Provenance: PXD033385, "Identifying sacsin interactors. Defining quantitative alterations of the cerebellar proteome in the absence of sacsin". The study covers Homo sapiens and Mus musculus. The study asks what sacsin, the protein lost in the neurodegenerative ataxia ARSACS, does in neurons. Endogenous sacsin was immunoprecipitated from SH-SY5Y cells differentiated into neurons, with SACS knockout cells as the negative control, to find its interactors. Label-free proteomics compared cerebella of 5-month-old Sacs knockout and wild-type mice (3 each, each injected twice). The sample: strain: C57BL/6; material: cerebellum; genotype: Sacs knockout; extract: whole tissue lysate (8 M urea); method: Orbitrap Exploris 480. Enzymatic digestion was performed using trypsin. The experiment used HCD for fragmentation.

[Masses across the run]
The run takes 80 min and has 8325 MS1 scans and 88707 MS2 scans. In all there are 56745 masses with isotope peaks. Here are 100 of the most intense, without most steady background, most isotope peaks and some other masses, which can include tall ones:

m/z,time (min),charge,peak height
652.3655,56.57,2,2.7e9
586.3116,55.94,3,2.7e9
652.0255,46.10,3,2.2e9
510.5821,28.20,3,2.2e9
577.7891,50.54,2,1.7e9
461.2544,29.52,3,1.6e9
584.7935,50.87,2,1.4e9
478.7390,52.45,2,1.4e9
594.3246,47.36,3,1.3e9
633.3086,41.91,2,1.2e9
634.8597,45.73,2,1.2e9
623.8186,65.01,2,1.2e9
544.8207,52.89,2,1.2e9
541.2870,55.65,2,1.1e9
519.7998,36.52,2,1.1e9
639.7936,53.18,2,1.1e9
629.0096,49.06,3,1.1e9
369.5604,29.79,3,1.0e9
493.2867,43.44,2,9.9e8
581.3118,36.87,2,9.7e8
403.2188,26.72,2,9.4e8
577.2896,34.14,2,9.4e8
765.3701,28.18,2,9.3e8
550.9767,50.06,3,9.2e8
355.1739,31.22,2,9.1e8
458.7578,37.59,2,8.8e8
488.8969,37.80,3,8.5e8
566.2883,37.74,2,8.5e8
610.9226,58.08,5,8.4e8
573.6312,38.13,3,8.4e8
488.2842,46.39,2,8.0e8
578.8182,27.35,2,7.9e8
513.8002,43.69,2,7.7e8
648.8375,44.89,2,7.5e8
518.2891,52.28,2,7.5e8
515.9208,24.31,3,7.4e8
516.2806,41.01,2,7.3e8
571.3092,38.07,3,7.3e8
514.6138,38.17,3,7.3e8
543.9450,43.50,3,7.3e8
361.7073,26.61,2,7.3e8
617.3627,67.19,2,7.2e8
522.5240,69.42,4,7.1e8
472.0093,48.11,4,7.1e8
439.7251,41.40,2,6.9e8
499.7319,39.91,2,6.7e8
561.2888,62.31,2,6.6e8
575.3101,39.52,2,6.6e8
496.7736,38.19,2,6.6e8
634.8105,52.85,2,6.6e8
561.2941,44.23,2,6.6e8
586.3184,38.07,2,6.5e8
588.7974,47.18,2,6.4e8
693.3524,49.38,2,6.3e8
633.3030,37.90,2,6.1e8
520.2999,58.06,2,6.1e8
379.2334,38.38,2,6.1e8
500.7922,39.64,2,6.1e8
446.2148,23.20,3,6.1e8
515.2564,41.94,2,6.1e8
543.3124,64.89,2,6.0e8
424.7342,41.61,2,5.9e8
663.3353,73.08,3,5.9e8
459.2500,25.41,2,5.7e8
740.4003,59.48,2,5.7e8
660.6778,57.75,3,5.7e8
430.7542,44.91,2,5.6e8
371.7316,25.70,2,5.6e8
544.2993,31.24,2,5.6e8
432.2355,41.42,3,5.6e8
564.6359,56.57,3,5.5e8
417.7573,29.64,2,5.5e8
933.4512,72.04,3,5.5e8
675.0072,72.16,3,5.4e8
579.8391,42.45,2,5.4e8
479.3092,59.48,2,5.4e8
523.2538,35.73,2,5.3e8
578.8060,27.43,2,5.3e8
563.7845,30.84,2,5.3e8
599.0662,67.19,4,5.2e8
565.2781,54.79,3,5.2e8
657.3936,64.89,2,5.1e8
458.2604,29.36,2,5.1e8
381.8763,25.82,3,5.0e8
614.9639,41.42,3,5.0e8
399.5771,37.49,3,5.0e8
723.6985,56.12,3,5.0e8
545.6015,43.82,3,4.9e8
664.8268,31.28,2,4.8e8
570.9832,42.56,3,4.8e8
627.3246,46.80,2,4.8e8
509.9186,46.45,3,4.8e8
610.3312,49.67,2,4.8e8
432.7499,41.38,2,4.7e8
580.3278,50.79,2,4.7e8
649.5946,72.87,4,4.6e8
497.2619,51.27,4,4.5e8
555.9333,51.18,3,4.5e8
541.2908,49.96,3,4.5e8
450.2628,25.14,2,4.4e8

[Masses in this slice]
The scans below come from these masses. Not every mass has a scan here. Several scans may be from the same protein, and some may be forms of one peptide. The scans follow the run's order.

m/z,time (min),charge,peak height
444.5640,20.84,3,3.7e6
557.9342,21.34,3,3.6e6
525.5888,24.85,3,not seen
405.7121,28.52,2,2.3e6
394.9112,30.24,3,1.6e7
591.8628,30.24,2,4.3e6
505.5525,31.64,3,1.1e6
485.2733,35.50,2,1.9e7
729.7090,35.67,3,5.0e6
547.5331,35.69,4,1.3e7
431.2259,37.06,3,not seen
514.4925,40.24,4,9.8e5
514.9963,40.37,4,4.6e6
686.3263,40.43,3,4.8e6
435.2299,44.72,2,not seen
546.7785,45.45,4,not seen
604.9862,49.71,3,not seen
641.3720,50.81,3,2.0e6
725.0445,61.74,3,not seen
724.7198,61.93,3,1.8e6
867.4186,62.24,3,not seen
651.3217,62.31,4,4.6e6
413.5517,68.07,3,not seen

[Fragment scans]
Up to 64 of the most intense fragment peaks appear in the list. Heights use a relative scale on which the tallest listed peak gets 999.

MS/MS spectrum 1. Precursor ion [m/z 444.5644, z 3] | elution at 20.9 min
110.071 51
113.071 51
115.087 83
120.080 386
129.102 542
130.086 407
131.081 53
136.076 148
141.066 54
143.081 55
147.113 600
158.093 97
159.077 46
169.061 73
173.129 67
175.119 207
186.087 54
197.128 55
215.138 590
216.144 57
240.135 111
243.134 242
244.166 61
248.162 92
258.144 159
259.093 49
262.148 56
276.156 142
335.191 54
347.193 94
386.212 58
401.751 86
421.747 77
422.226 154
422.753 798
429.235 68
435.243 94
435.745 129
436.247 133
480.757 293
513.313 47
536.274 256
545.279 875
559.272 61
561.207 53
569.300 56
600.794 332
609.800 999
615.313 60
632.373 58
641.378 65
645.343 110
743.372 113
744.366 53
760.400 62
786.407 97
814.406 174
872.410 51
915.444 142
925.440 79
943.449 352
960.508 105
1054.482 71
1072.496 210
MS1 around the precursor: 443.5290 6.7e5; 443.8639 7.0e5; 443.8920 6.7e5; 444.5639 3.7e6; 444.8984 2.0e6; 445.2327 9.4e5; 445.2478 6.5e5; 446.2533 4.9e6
Peak assignments: y1 = 147.11; y2 = 276.16; y3 = 347.19; y6 = 760.40; y8 = 960.51; y8++ = 480.76; y9++ = 545.28; y10++ = 609.80; b2 = 243.13; y1-H2O = 129.10; y1-NH3 = 130.09; y2-H2O = 258.14; y6-NH3 = 743.37; y9-H2O++ = 536.27; y10-H2O++ = 600.79; a2 = 215.14; internal-EE = 259.09; a2 isotope = 216.14
Sequences that fit:
#1 LEESLREQAEK (very strong, 99%)

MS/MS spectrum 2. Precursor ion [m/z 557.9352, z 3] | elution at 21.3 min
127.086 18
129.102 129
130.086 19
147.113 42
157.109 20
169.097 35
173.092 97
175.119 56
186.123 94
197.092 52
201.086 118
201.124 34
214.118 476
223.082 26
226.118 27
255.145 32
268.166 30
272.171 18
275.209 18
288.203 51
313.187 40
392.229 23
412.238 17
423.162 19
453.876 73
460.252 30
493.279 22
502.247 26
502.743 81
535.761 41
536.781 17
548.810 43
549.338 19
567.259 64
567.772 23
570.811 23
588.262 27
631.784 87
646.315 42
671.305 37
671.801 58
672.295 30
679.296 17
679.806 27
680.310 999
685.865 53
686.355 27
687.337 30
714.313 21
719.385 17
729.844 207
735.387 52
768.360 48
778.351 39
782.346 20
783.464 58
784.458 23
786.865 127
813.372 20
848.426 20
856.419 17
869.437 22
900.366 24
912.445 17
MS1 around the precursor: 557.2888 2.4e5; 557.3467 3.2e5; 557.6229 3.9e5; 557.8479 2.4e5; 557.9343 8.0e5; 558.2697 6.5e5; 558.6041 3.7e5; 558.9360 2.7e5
Peak assignments: y1 = 175.12; y2 = 272.17; y4 = 460.25; y6 = 646.32; y9++ = 502.74; y10++ = 567.26; y11++ = 631.78; y12++ = 680.31; y12+++ = 453.88; y13++ = 729.84; y14++ = 786.87; b2 = 214.12; b3 = 313.19; y1-H2O = 157.11; y2-NH3 = 255.15; y12-H2O++ = 671.31; y12-NH3++ = 671.80; y14-NH3++ = 778.35; b2-NH3 = 197.09; b4-H2O = 392.23; a2 = 186.12
Sequences that fit:
#1 VNVPEESRN(deam)GETSPR (strong, 90%)

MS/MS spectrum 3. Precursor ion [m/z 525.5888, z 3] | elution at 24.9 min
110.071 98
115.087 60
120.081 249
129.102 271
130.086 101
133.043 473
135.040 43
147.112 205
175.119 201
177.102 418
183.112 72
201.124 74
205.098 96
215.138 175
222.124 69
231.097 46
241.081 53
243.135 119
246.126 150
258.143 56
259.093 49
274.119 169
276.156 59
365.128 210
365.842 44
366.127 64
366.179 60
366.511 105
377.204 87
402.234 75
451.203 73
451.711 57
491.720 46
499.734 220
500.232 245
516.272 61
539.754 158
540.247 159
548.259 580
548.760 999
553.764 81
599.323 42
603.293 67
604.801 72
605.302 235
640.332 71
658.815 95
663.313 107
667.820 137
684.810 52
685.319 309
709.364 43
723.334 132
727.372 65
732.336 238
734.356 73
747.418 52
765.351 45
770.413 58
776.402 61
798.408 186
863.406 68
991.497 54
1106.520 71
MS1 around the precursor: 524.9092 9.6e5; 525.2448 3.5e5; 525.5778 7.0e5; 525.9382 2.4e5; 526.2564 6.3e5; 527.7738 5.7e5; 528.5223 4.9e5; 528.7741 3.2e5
Peak assignments: y1 = 147.11; y2 = 276.16; y3 = 377.20; y4++ = 246.13; y11++ = 723.33; y1-H2O = 129.10; y1-NH3 = 130.09; y2-H2O = 258.14; Imm-H = 110.07
Sequences that fit:
#1 KDMTHWRQNTEK selected as M+1 (strong, 85%)
#2 other (very weak, 15%)

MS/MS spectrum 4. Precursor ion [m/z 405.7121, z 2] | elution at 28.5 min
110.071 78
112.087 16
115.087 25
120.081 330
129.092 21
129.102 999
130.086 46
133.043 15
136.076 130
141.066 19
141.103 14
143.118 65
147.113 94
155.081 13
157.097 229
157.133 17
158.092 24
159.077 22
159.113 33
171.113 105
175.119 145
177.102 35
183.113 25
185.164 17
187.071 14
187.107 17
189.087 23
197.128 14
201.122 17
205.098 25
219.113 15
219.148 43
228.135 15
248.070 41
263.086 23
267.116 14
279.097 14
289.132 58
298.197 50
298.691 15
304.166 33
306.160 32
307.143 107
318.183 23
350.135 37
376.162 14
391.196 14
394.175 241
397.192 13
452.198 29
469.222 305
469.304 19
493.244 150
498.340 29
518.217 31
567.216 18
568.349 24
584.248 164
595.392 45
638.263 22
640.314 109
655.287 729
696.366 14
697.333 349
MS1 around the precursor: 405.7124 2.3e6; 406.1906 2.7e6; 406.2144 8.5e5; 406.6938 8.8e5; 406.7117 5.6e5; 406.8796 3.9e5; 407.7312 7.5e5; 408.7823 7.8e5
Peak assignments: y1 = 147.11; y2 = 307.14; y3 = 394.18; y4 = 493.24; y5 = 640.31; y6 = 697.33; b2 = 171.11; b3 = 318.18; y1-H2O = 129.10; y1-NH3 = 130.09; y2-H2O = 289.13; y3-H2O = 376.16; a2 = 143.12; internal-GFV = 304.17; internal-GFVS = 391.20; Imm-F = 120.08; Imm-C(cam) = 133.04
Sequences that fit:
#1 LGFVSC(cam)K (very strong, 99%)

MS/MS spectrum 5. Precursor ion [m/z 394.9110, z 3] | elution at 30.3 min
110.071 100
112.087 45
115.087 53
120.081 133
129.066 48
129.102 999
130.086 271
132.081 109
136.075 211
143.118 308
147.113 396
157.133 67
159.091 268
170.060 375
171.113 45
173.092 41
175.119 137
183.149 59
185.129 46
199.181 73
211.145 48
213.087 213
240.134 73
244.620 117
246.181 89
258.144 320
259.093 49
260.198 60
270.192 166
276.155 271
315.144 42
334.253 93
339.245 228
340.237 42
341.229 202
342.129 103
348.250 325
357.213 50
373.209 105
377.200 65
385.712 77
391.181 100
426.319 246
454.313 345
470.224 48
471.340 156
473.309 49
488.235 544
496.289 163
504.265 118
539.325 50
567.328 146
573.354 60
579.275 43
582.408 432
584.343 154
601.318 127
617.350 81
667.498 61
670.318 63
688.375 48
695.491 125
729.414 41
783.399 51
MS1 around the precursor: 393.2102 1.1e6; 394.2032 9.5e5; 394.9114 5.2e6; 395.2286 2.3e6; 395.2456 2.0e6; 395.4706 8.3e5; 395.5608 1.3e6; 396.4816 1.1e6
Peak assignments: y1 = 147.11; y2 = 276.16; y3 = 391.18; y4 = 488.24; y4++ = 244.62; y5 = 601.32; y6 = 729.41; b2 = 270.19; b3 = 341.23; b4 = 454.31; b5 = 582.41; b6 = 695.49; b6++ = 348.25; y1-H2O = 129.10; y1-NH3 = 130.09; y2-H2O = 258.14; y4-H2O = 470.22; b6-H2O++ = 339.25; a4 = 426.32; a6 = 667.50; internal-LA-CO = 157.13; internal-LP-CO = 183.15; internal-LA = 185.13; internal-LP = 211.15; internal-PD = 213.09; internal-PDE = 342.13; Imm-R-NH3 = 112.09
Sequences that fit:
#1 RLAIKLPDEK (very strong, 99%)
Probably mixed in: RLPEAIEEVK [z=3] - y2 = 246.18; b4 = 496.29; y4 = 504.27; b5 = 567.33; y5 = 617.35

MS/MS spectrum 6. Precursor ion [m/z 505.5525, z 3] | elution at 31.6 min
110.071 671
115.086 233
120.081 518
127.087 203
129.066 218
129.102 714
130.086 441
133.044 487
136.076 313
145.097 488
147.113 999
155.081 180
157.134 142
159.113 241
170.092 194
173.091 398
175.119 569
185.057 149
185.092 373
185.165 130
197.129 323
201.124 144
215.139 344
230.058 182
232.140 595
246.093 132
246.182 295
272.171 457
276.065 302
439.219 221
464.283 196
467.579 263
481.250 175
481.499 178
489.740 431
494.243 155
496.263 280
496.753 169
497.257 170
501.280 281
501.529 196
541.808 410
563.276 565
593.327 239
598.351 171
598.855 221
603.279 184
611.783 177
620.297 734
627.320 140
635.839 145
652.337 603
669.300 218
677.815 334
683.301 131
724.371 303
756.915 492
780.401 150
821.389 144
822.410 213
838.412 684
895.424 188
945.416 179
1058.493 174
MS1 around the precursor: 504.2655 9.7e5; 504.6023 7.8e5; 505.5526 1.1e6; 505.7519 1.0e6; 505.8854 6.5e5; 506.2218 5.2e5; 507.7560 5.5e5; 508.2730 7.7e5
Peak assignments: y1 = 175.12; y2 = 232.14; y7++ = 439.22; y8++ = 489.74; y9++ = 563.28; y10++ = 620.30; y11++ = 677.82; b2 = 276.07; y10-NH3++ = 611.78; y11-NH3++ = 669.30; a1 = 133.04; Imm-F = 120.08
Sequences that fit:
#1 C(cam)DNFTTSWRDGR (very strong, 99%)

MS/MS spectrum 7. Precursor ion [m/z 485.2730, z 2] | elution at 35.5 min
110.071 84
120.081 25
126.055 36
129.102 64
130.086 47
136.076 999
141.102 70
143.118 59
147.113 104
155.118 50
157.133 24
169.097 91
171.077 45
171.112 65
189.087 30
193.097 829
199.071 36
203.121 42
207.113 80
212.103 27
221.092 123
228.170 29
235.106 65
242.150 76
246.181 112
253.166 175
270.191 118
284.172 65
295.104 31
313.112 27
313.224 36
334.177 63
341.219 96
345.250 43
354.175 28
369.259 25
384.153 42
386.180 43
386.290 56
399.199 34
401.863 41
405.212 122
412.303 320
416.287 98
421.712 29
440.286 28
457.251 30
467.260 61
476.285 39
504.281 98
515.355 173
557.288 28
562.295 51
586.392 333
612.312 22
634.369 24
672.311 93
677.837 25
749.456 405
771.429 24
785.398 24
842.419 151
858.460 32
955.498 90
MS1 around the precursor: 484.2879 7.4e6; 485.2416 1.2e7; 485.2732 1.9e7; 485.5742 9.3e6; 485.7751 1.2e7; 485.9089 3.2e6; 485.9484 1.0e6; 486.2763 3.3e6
Peak assignments: y1 = 147.11; y2 = 246.18; y3 = 345.25; y4 = 416.29; y5 = 515.36; y6 = 586.39; y7 = 749.46; b2 = 221.09; b3 = 384.15; y1-H2O = 129.10; y1-NH3 = 130.09; y2-H2O = 228.17; a2 = 193.10; internal-AV-CO = 143.12; internal-AV = 171.11; internal-YA-CO = 207.11; internal-YA = 235.11; internal-AVA = 242.15; internal-YAV = 334.18; internal-AVAV = 341.22; internal-YAVA = 405.21; Imm-Y = 136.08
Sequences that fit:
#1 GYYAVAVVK (very strong, 99%)
Probably mixed in: ESNPALGIDC(cam)LHK [z=3] - y2 = 284.17; y4 = 557.29; y5 = 672.31; y6 = 785.40; y7 = 842.42; y8 = 955.50

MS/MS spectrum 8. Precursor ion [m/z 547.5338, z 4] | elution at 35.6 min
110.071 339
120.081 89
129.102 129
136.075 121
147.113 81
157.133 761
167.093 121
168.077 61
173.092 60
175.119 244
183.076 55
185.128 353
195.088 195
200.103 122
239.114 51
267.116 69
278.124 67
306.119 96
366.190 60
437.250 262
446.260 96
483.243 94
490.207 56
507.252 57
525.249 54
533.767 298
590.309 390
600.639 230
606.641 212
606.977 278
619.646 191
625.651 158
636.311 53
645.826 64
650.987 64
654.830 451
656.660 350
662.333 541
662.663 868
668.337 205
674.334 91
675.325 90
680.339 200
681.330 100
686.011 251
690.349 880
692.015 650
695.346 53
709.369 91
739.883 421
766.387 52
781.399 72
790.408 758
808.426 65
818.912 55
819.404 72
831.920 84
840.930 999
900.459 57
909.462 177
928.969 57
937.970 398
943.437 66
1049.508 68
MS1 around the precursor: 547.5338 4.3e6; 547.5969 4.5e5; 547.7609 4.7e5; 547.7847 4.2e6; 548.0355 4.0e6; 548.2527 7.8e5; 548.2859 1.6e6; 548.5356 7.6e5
Peak assignments: y1 = 175.12; y3 = 437.25; y7++ = 483.24; y8++ = 533.77; y9++ = 590.31; y10++ = 654.83; y11++ = 690.35; y12++ = 739.88; y13++ = 790.41; y14++ = 840.93; y15++ = 909.46; y15+++ = 606.64; y16++ = 937.97; y16+++ = 625.65; y17+++ = 668.34; y18+++ = 692.02; b2 = 185.13; b7 = 709.37; b8 = 808.43; y6-H2O = 819.40; y8-NH3 = 1049.51; y8-NH3++ = 525.25; y10-H2O++ = 645.83; y13-H2O++ = 781.40; y14-H2O++ = 831.92; y15-H2O++ = 900.46; y16-H2O++ = 928.97; a2 = 157.13; internal-GH-CO = 167.09; internal-GH = 195.09; internal-AQ = 200.10; internal-HT = 239.11; Imm-H = 110.07; Imm-Y = 136.08; y15+++ isotope = 606.98
Sequences that fit:
#1 LAQGHTTVAELTQREDVYR (very strong, 99%)

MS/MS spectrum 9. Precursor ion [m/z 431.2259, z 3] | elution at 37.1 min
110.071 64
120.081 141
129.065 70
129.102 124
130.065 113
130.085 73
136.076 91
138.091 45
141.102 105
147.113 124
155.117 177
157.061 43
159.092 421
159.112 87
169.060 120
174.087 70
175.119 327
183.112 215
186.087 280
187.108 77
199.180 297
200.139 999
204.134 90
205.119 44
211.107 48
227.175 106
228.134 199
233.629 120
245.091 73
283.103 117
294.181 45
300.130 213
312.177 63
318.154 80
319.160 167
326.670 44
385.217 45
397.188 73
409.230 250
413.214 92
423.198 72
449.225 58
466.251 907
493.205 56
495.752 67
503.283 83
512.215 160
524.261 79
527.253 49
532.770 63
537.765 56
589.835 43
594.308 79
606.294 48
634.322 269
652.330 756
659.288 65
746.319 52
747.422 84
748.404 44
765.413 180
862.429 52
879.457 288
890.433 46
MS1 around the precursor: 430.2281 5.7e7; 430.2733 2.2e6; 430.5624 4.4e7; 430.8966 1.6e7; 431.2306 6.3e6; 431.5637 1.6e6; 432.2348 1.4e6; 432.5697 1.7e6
Peak assignments: y1 = 175.12; y2 = 312.18; y3 = 409.23; y3++ = 205.12; y4 = 466.25; y4++ = 233.63; y5 = 652.33; y5++ = 326.67; y6 = 765.41; y7 = 879.46; y9++ = 532.77; b2 = 228.13; b4 = 413.21; b5 = 527.25; y4-NH3 = 449.23; y5-NH3++ = 318.15; y7-NH3 = 862.43; y8-NH3++ = 495.75; y9-NH3++ = 524.26; b2-NH3 = 211.11; a2 = 200.14; a4 = 385.22; internal-GQ = 186.09; internal-GQN = 300.13; Imm-H = 110.07; Imm-W = 159.09
Sequences that fit:
#1 NLGQNLWGPHR (very strong, 99%)

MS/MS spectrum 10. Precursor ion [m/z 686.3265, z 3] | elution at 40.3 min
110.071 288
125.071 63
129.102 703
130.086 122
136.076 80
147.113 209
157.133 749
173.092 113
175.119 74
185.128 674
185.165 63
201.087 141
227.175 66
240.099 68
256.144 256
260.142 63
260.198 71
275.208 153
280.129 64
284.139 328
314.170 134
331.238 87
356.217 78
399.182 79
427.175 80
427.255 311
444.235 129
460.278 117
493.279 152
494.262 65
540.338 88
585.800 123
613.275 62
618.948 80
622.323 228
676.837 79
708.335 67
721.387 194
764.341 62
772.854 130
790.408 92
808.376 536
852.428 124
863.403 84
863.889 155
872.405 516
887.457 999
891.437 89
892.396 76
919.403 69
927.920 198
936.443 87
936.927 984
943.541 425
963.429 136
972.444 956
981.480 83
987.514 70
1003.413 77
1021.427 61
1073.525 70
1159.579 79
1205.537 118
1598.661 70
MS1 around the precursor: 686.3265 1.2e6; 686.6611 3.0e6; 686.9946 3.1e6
Peak assignments: y1 = 147.11; y2 = 275.21; y4 = 493.28; y5 = 622.32; y6 = 721.39; y7 = 852.43; y8 = 981.48; y11++ = 708.34; y12++ = 772.85; y13++ = 808.38; y14++ = 872.41; y15++ = 936.93; y16++ = 972.44; b2 = 185.13; b3 = 314.17; b10 = 1205.54; y1-H2O = 129.10; y1-NH3 = 130.09; y12-NH3++ = 764.34; y14-H2O++ = 863.40; y14-NH3++ = 863.89; y15-H2O++ = 927.92; y16-H2O++ = 963.43; a2 = 157.13; internal-AE-CO = 173.09; internal-AE = 201.09; internal-MK = 260.14; Imm-Y = 136.08
Sequences that fit:
#1 LAEQAERYDEMVESMKK (very strong, 99%)

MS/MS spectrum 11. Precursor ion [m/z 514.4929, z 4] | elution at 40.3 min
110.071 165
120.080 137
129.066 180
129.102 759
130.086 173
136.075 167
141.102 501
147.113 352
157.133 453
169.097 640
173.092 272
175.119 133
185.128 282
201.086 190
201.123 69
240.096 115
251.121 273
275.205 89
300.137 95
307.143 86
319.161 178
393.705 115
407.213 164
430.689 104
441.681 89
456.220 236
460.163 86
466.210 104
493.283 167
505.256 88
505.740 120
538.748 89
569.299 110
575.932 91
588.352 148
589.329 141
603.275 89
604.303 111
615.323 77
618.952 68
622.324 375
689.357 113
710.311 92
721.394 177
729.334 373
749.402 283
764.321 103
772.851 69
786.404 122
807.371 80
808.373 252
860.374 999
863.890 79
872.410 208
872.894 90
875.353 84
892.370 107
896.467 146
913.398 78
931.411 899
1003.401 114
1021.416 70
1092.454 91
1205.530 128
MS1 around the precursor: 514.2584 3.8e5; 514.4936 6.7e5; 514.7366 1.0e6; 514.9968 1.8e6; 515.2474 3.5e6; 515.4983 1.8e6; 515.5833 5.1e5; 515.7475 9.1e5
Peak assignments: y1 = 147.11; y2 = 275.21; y4 = 493.28; y5 = 622.32; y6 = 721.39; y13++ = 807.37; b2 = 185.13; b9++ = 538.75; y1-H2O = 129.10; y1-NH3 = 130.09; y5-H2O = 604.30; b13-H2O++ = 772.85; a2 = 157.13; Imm-Y = 136.08
Sequences that fit:
#1 LAEQAERYDE(-h2o)M(ox)VESMKK (weak, 45%)
#2 LAEQAE(-h2o)RYDEM(ox)VESMKK (very weak, 20%)
#3 LAEQAERYD(-h2o)EM(ox)VESMKK (very weak, 20%)
#4 other (very weak, 15%)
These differ only in where the modification sits.

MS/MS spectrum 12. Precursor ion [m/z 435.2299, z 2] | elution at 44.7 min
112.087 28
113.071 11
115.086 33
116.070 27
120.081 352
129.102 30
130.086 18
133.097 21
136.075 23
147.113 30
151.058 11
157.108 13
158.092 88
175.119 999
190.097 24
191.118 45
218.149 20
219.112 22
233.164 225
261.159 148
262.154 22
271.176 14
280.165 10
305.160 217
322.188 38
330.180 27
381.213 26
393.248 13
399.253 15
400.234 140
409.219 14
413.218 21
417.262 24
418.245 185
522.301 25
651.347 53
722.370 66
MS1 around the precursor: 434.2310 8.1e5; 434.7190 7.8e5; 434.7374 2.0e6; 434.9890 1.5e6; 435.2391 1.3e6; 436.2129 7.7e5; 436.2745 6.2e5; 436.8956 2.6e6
Peak assignments: y1 = 175.12; y2 = 262.15; y3 = 409.22; y4 = 522.30; y5 = 651.35; y6 = 722.37; b2 = 219.11; y1-H2O = 157.11; y1-NH3 = 158.09; a2 = 191.12; internal-LF-CO = 233.16; internal-LF = 261.16; Imm-R-NH3 = 112.09; Imm-F = 120.08
Sequences that fit:
#1 FAELFSR (strong, 95%)

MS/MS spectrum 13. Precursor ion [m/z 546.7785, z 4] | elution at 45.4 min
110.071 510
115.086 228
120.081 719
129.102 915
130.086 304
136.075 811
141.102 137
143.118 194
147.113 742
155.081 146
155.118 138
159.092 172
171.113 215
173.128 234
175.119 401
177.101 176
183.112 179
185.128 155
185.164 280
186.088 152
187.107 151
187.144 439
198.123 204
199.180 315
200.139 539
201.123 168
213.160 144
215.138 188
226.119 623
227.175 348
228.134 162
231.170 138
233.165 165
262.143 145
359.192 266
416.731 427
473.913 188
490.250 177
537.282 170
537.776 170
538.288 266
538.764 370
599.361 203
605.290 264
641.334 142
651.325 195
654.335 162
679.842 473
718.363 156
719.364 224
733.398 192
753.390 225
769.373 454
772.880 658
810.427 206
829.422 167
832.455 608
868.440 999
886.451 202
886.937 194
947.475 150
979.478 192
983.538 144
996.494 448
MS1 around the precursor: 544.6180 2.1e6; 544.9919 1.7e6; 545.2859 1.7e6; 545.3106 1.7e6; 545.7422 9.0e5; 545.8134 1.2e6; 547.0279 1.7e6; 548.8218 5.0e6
Relative to scan 9, this peptide measures about 892.43 Da heavier. Shared peaks include that scan's b2 and y1. Moved by the same mass, divided by the ion's charge: scan 9's y3++ to 651.33 (y11++ here), y4++ to 679.84 (y12++ here), y5++ to 772.88 (y13++ here).
Peak assignments: y1 = 175.12; y11++ = 651.33; y12++ = 679.84; y13++ = 772.88; y14++ = 829.42; y15++ = 886.45; b2 = 228.13; b18-H2O++ = 996.49; a2 = 200.14; Imm-H = 110.07; Imm-Y = 136.08; Imm-W = 159.09
Sequences that fit:
#1 NLGQNLWGPHRYGC(cam)LSGVR (strong, 90%)

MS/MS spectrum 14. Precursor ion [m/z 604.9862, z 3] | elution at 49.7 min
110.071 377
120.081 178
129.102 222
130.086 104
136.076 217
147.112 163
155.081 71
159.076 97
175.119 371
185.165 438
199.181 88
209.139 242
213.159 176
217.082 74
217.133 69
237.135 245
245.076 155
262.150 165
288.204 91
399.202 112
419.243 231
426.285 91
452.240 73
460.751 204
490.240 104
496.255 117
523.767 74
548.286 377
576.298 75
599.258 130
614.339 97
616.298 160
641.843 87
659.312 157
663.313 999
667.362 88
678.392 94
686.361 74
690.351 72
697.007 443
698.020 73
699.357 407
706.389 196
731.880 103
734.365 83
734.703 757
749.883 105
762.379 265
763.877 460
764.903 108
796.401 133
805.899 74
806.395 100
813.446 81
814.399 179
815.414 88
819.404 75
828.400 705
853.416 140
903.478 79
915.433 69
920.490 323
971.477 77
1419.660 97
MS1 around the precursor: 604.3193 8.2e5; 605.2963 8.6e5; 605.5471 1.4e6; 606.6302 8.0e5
Peak assignments: y1 = 147.11; y8 = 920.49; y8++ = 460.75; y11++ = 614.34; y14++ = 764.90; y15++ = 813.45; y1-H2O = 129.10; y1-NH3 = 130.09; y3-NH3++ = 217.13; y8-NH3 = 903.48; y8-NH3++ = 452.24; b10-H2O = 971.48; a2 = 159.08; Imm-F = 120.08
Sequences that fit:
#1 DAPPFGPPIPNGTTFRK selected as M+1 (strong, 85%)
#2 other (very weak, 15%)

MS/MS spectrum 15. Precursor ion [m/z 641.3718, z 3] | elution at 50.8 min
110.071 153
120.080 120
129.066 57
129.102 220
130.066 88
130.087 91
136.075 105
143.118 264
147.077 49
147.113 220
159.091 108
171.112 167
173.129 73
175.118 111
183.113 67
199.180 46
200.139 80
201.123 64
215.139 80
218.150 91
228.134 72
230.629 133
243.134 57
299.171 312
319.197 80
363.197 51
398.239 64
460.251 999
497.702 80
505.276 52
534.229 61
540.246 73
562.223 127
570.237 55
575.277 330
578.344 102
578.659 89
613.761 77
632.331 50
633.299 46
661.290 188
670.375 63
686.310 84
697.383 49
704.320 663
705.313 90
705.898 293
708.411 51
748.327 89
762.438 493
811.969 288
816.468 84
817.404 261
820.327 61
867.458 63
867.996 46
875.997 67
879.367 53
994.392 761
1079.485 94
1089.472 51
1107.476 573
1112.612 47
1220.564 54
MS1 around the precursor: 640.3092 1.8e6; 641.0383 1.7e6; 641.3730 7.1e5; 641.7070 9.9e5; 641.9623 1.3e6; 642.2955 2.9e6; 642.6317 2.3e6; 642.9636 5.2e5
Peak assignments: y1 = 147.11; y2 = 218.15; y3 = 319.20; y4 = 505.28; y7 = 816.47; y10 = 1112.61; y12++ = 670.38; y13++ = 705.90; y14++ = 762.44; y15++ = 811.97; y16++ = 876.00; b2 = 171.11; b3 = 299.17; b4 = 398.24; y1-H2O = 129.10; y1-NH3 = 130.09; y2-H2O = 200.14; y2-NH3 = 201.12; y13-NH3++ = 697.38; a2 = 143.12; Imm-W = 159.09
Sequences that fit:
#1 GLQVIAARPAQPTLWTAK selected as M+1 (very strong, 99%)

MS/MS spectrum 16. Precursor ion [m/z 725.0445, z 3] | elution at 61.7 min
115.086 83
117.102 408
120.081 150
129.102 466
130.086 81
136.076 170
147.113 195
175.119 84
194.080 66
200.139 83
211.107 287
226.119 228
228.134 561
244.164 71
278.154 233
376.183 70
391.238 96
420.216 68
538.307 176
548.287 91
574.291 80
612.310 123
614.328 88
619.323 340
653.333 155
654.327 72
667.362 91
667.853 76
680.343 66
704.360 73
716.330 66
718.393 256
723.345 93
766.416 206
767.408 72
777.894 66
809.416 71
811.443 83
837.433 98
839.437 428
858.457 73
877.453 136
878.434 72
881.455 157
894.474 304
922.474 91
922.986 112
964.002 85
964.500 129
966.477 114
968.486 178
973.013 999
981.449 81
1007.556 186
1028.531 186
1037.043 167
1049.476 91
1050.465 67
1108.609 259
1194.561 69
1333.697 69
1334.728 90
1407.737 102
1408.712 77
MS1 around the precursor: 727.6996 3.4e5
Peak assignments: y1 = 147.11; y2 = 278.15; y3 = 391.24; y4 = 538.31; y5 = 653.33; y6 = 766.42; y7 = 894.47; y8 = 1007.56; y9 = 1108.61; y11++ = 667.36; y16++ = 973.01; y17++ = 1037.04; b2 = 228.13; b5 = 614.33; b7 = 839.44; b7++ = 420.22; y1-H2O = 129.10; y1-NH3 = 130.09; y7-NH3 = 877.45; y16-H2O++ = 964.00; y16-NH3++ = 964.50; y17-NH3++ = 1028.53; b2-NH3 = 211.11; b10-H2O++ = 574.29; b14-NH3++ = 809.42; a2 = 200.14; a7 = 811.44; internal-PQ = 226.12; Imm-F = 120.08
Sequences that fit:
#1 VQTERPQPQTLQLDFLMK selected as M+1 (moderate, 75%)
#2 VQTERPQPQ(deam)TLQLDFLMK (very weak, 10%)

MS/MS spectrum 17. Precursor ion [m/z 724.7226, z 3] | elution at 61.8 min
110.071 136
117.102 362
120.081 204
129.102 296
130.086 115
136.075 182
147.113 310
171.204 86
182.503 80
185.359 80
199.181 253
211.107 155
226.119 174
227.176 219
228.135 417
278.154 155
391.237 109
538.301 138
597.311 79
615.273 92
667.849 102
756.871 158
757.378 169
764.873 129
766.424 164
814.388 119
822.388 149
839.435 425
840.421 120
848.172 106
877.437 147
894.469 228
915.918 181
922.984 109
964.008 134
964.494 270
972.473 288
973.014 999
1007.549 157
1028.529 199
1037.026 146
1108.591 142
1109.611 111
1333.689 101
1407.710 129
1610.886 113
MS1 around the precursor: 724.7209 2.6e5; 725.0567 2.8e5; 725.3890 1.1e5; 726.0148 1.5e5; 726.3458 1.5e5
Peak assignments: y1 = 147.11; y2 = 278.15; y3 = 391.24; y4 = 538.30; y6 = 766.42; y7 = 894.47; y8 = 1007.55; y9 = 1108.59; y16++ = 973.01; y17++ = 1037.03; b2 = 228.14; b7 = 839.44; y1-H2O = 129.10; y1-NH3 = 130.09; y7-NH3 = 877.44; y16-H2O++ = 964.01; y16-NH3++ = 964.49; y17-NH3++ = 1028.53; b2-NH3 = 211.11; internal-PQ = 226.12; Imm-F = 120.08
Sequences that fit:
#1 VQTERPQPQTLQLDFLMK (very strong, 99%)

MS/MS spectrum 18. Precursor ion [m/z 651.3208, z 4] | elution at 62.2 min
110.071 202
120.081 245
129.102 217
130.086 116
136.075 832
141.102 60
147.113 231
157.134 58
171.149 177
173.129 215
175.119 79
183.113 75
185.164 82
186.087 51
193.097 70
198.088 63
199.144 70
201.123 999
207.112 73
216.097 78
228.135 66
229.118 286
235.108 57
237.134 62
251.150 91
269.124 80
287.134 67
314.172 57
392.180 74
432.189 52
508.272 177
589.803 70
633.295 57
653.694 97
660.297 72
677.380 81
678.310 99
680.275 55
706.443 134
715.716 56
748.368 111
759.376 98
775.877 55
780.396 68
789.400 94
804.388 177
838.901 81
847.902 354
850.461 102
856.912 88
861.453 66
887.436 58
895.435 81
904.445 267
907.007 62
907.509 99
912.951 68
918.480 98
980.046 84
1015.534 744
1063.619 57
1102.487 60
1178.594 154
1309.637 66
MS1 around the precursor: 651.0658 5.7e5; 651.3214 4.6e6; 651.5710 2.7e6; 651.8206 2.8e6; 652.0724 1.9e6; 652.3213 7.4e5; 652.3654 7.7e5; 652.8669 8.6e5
Peak assignments: y1 = 147.11; y6 = 748.37; y7 = 861.45; y8 = 918.48; y9 = 1015.53; y9++ = 508.27; y10 = 1178.59; y10++ = 589.80; y11 = 1309.64; y16++ = 856.91; b2 = 229.12; b3 = 392.18; b6 = 678.31; y1-H2O = 129.10; y1-NH3 = 130.09; y14-H2O++ = 775.88; y15-H2O++ = 804.39; y16-H2O++ = 847.90; y17-H2O++ = 904.45; b6-H2O = 660.30; b7-H2O = 759.38; a2 = 201.12; internal-AN = 186.09; internal-NT-H2O = 198.09; internal-YA-CO = 207.11; internal-NT = 216.10; internal-YA = 235.11; internal-ANT-H2O = 269.12; internal-ANT = 287.13; Imm-Y = 136.08
Sequences that fit:
#1 DLYANTVLSGGTTMYPGIADRMQK (weak, 45%)
#2 DLYANTVLSGGTTMYPGLADRMQK (weak, 45%)
The I/L forms fit the peaks equally well.

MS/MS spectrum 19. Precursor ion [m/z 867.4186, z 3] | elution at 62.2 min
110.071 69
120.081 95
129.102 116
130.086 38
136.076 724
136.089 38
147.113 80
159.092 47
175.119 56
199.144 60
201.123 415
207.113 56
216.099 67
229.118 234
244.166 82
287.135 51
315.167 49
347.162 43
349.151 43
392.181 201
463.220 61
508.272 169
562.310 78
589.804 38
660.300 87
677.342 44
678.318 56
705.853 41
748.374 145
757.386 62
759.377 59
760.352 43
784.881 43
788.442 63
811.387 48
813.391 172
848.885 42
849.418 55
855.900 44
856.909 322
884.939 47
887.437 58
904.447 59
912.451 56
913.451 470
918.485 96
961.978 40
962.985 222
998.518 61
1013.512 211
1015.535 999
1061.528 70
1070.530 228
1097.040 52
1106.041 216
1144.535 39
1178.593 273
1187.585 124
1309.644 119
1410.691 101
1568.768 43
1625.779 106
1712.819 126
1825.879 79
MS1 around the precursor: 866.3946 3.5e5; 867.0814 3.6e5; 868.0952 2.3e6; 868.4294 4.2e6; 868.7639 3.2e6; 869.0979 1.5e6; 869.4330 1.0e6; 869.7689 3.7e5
Peak assignments: y1 = 147.11; y4 = 562.31; y5 = 677.34; y6 = 748.37; y8 = 918.49; y9 = 1015.54; y9++ = 508.27; y10 = 1178.59; y10++ = 589.80; y16++ = 855.90; y17++ = 912.45; y18++ = 961.98; b2 = 229.12; b3 = 392.18; b4 = 463.22; b6 = 678.32; y1-H2O = 129.10; y1-NH3 = 130.09; y9-NH3 = 998.52; b6-H2O = 660.30; b7-H2O = 759.38; b7-NH3 = 760.35; a2 = 201.12; internal-NT = 216.10; internal-ANT = 287.14; internal-NTV = 315.17; internal-YAN = 349.15; Imm-Y = 136.08
Sequences that fit:
#1 DLYANTVLSGGT(-h2o)TM(ox)YPGIADRMQK (very weak, 30%)
#2 DLYANTVLSGGTT(-h2o)M(ox)YPGIADRMQK (very weak, 30%)
#3 DLYANTVLS(-h2o)GGTTM(ox)YPGIADRMQK (very weak, 15%)
#4 DLYANTVLS(-h2o)GGTTM(ox)YPGLADRMQK (very weak, 15%)

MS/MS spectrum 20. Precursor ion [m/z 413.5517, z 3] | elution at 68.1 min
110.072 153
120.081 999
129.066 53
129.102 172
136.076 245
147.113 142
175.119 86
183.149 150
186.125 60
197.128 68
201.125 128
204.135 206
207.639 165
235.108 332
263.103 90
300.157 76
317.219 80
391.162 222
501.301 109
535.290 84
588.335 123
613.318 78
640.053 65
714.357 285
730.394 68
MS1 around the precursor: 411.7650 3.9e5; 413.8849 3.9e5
Peak assignments: y1 = 147.11; y2 = 204.14; y3 = 317.22; y4++ = 207.64; y5 = 501.30; y6 = 588.34; b2 = 263.10; b3 = 391.16; y1-H2O = 129.10; y2-H2O = 186.13; a2 = 235.11; Imm-F = 120.08
Sequences that fit:
#1 DFQLFSSPLGK (very strong, 99%)

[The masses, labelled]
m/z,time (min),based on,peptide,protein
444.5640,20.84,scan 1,LEESLREQAEK,Kcnj10
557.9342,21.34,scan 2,VNVPEESRN(deam)GETSPR,Add3
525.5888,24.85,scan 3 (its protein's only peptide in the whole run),KDMTHWRQNTEK selected as M+1,DOCK7 (rests on one peptide)
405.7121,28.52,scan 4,LGFVSC(cam)K,Yars1
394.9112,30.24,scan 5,RLAIKLPDEK,Pfkp
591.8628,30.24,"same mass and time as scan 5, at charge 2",RLAIKLPDEK,Pfkp
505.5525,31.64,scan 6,C(cam)DNFTTSWRDGR,Plec
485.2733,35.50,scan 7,GYYAVAVVK,Tf
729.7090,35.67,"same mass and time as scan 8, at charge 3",LAQGHTTVAELTQREDVYR,Plec
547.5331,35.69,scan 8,LAQGHTTVAELTQREDVYR,Plec
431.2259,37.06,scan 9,NLGQNLWGPHR,Rcc2
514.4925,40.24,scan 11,LAEQAERYDE(-h2o)M(ox)VESMKK (site uncertain),Ywhae
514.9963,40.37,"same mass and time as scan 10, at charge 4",LAEQAERYDEMVESMKK,Ywhae
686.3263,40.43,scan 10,LAEQAERYDEMVESMKK,Ywhae
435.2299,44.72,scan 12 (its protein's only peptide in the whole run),FAELFSR,Sipa1l3 (rests on one peptide)
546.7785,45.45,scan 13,NLGQNLWGPHRYGC(cam)LSGVR,Rcc2
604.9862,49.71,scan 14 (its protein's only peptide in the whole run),DAPPFGPPIPNGTTFRK selected as M+1,Sipa1l3 (rests on one peptide)
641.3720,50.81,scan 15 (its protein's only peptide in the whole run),GLQVIAARPAQPTLWTAK selected as M+1,Tmem132a (rests on one peptide)
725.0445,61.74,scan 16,VQTERPQPQTLQLDFLMK selected as M+1 (modification uncertain),Dctn6
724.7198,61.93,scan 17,VQTERPQPQTLQLDFLMK,Dctn6
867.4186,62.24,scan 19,DLYANTVLSGGT(-h2o)TM(ox)YPGIADRMQK (site uncertain),Actg1 (or a close relative)
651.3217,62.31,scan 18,DLYANTVLSGGTTMYPGIADRMQK (I or L uncertain),Actg1 (or a close relative)
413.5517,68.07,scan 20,DFQLFSSPLGK,Tf

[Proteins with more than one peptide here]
- Scans 6 and 8: 2 peptides of Plectin (Plec, Q9QXS1). These scans cover residues 328-339 and 2816-2834 of its 4691 residues.
- Scans 7 and 20: 2 peptides of Serotransferrin (Tf, Q921I1). These scans cover residues 300-310 and 447-455 of its 697 residues.
- Scans 9 and 13: 2 peptides of Protein RCC2 (Rcc2, Q8BK67). These scans cover residues 129-147 of its 520 residues.
- Scans 12 and 14: 2 peptides of Signal-induced proliferation-associated 1-like protein 3 (Sipa1l3, G3X9J0). These scans cover residues 766-782 and 1765-1771 of its 1776 residues.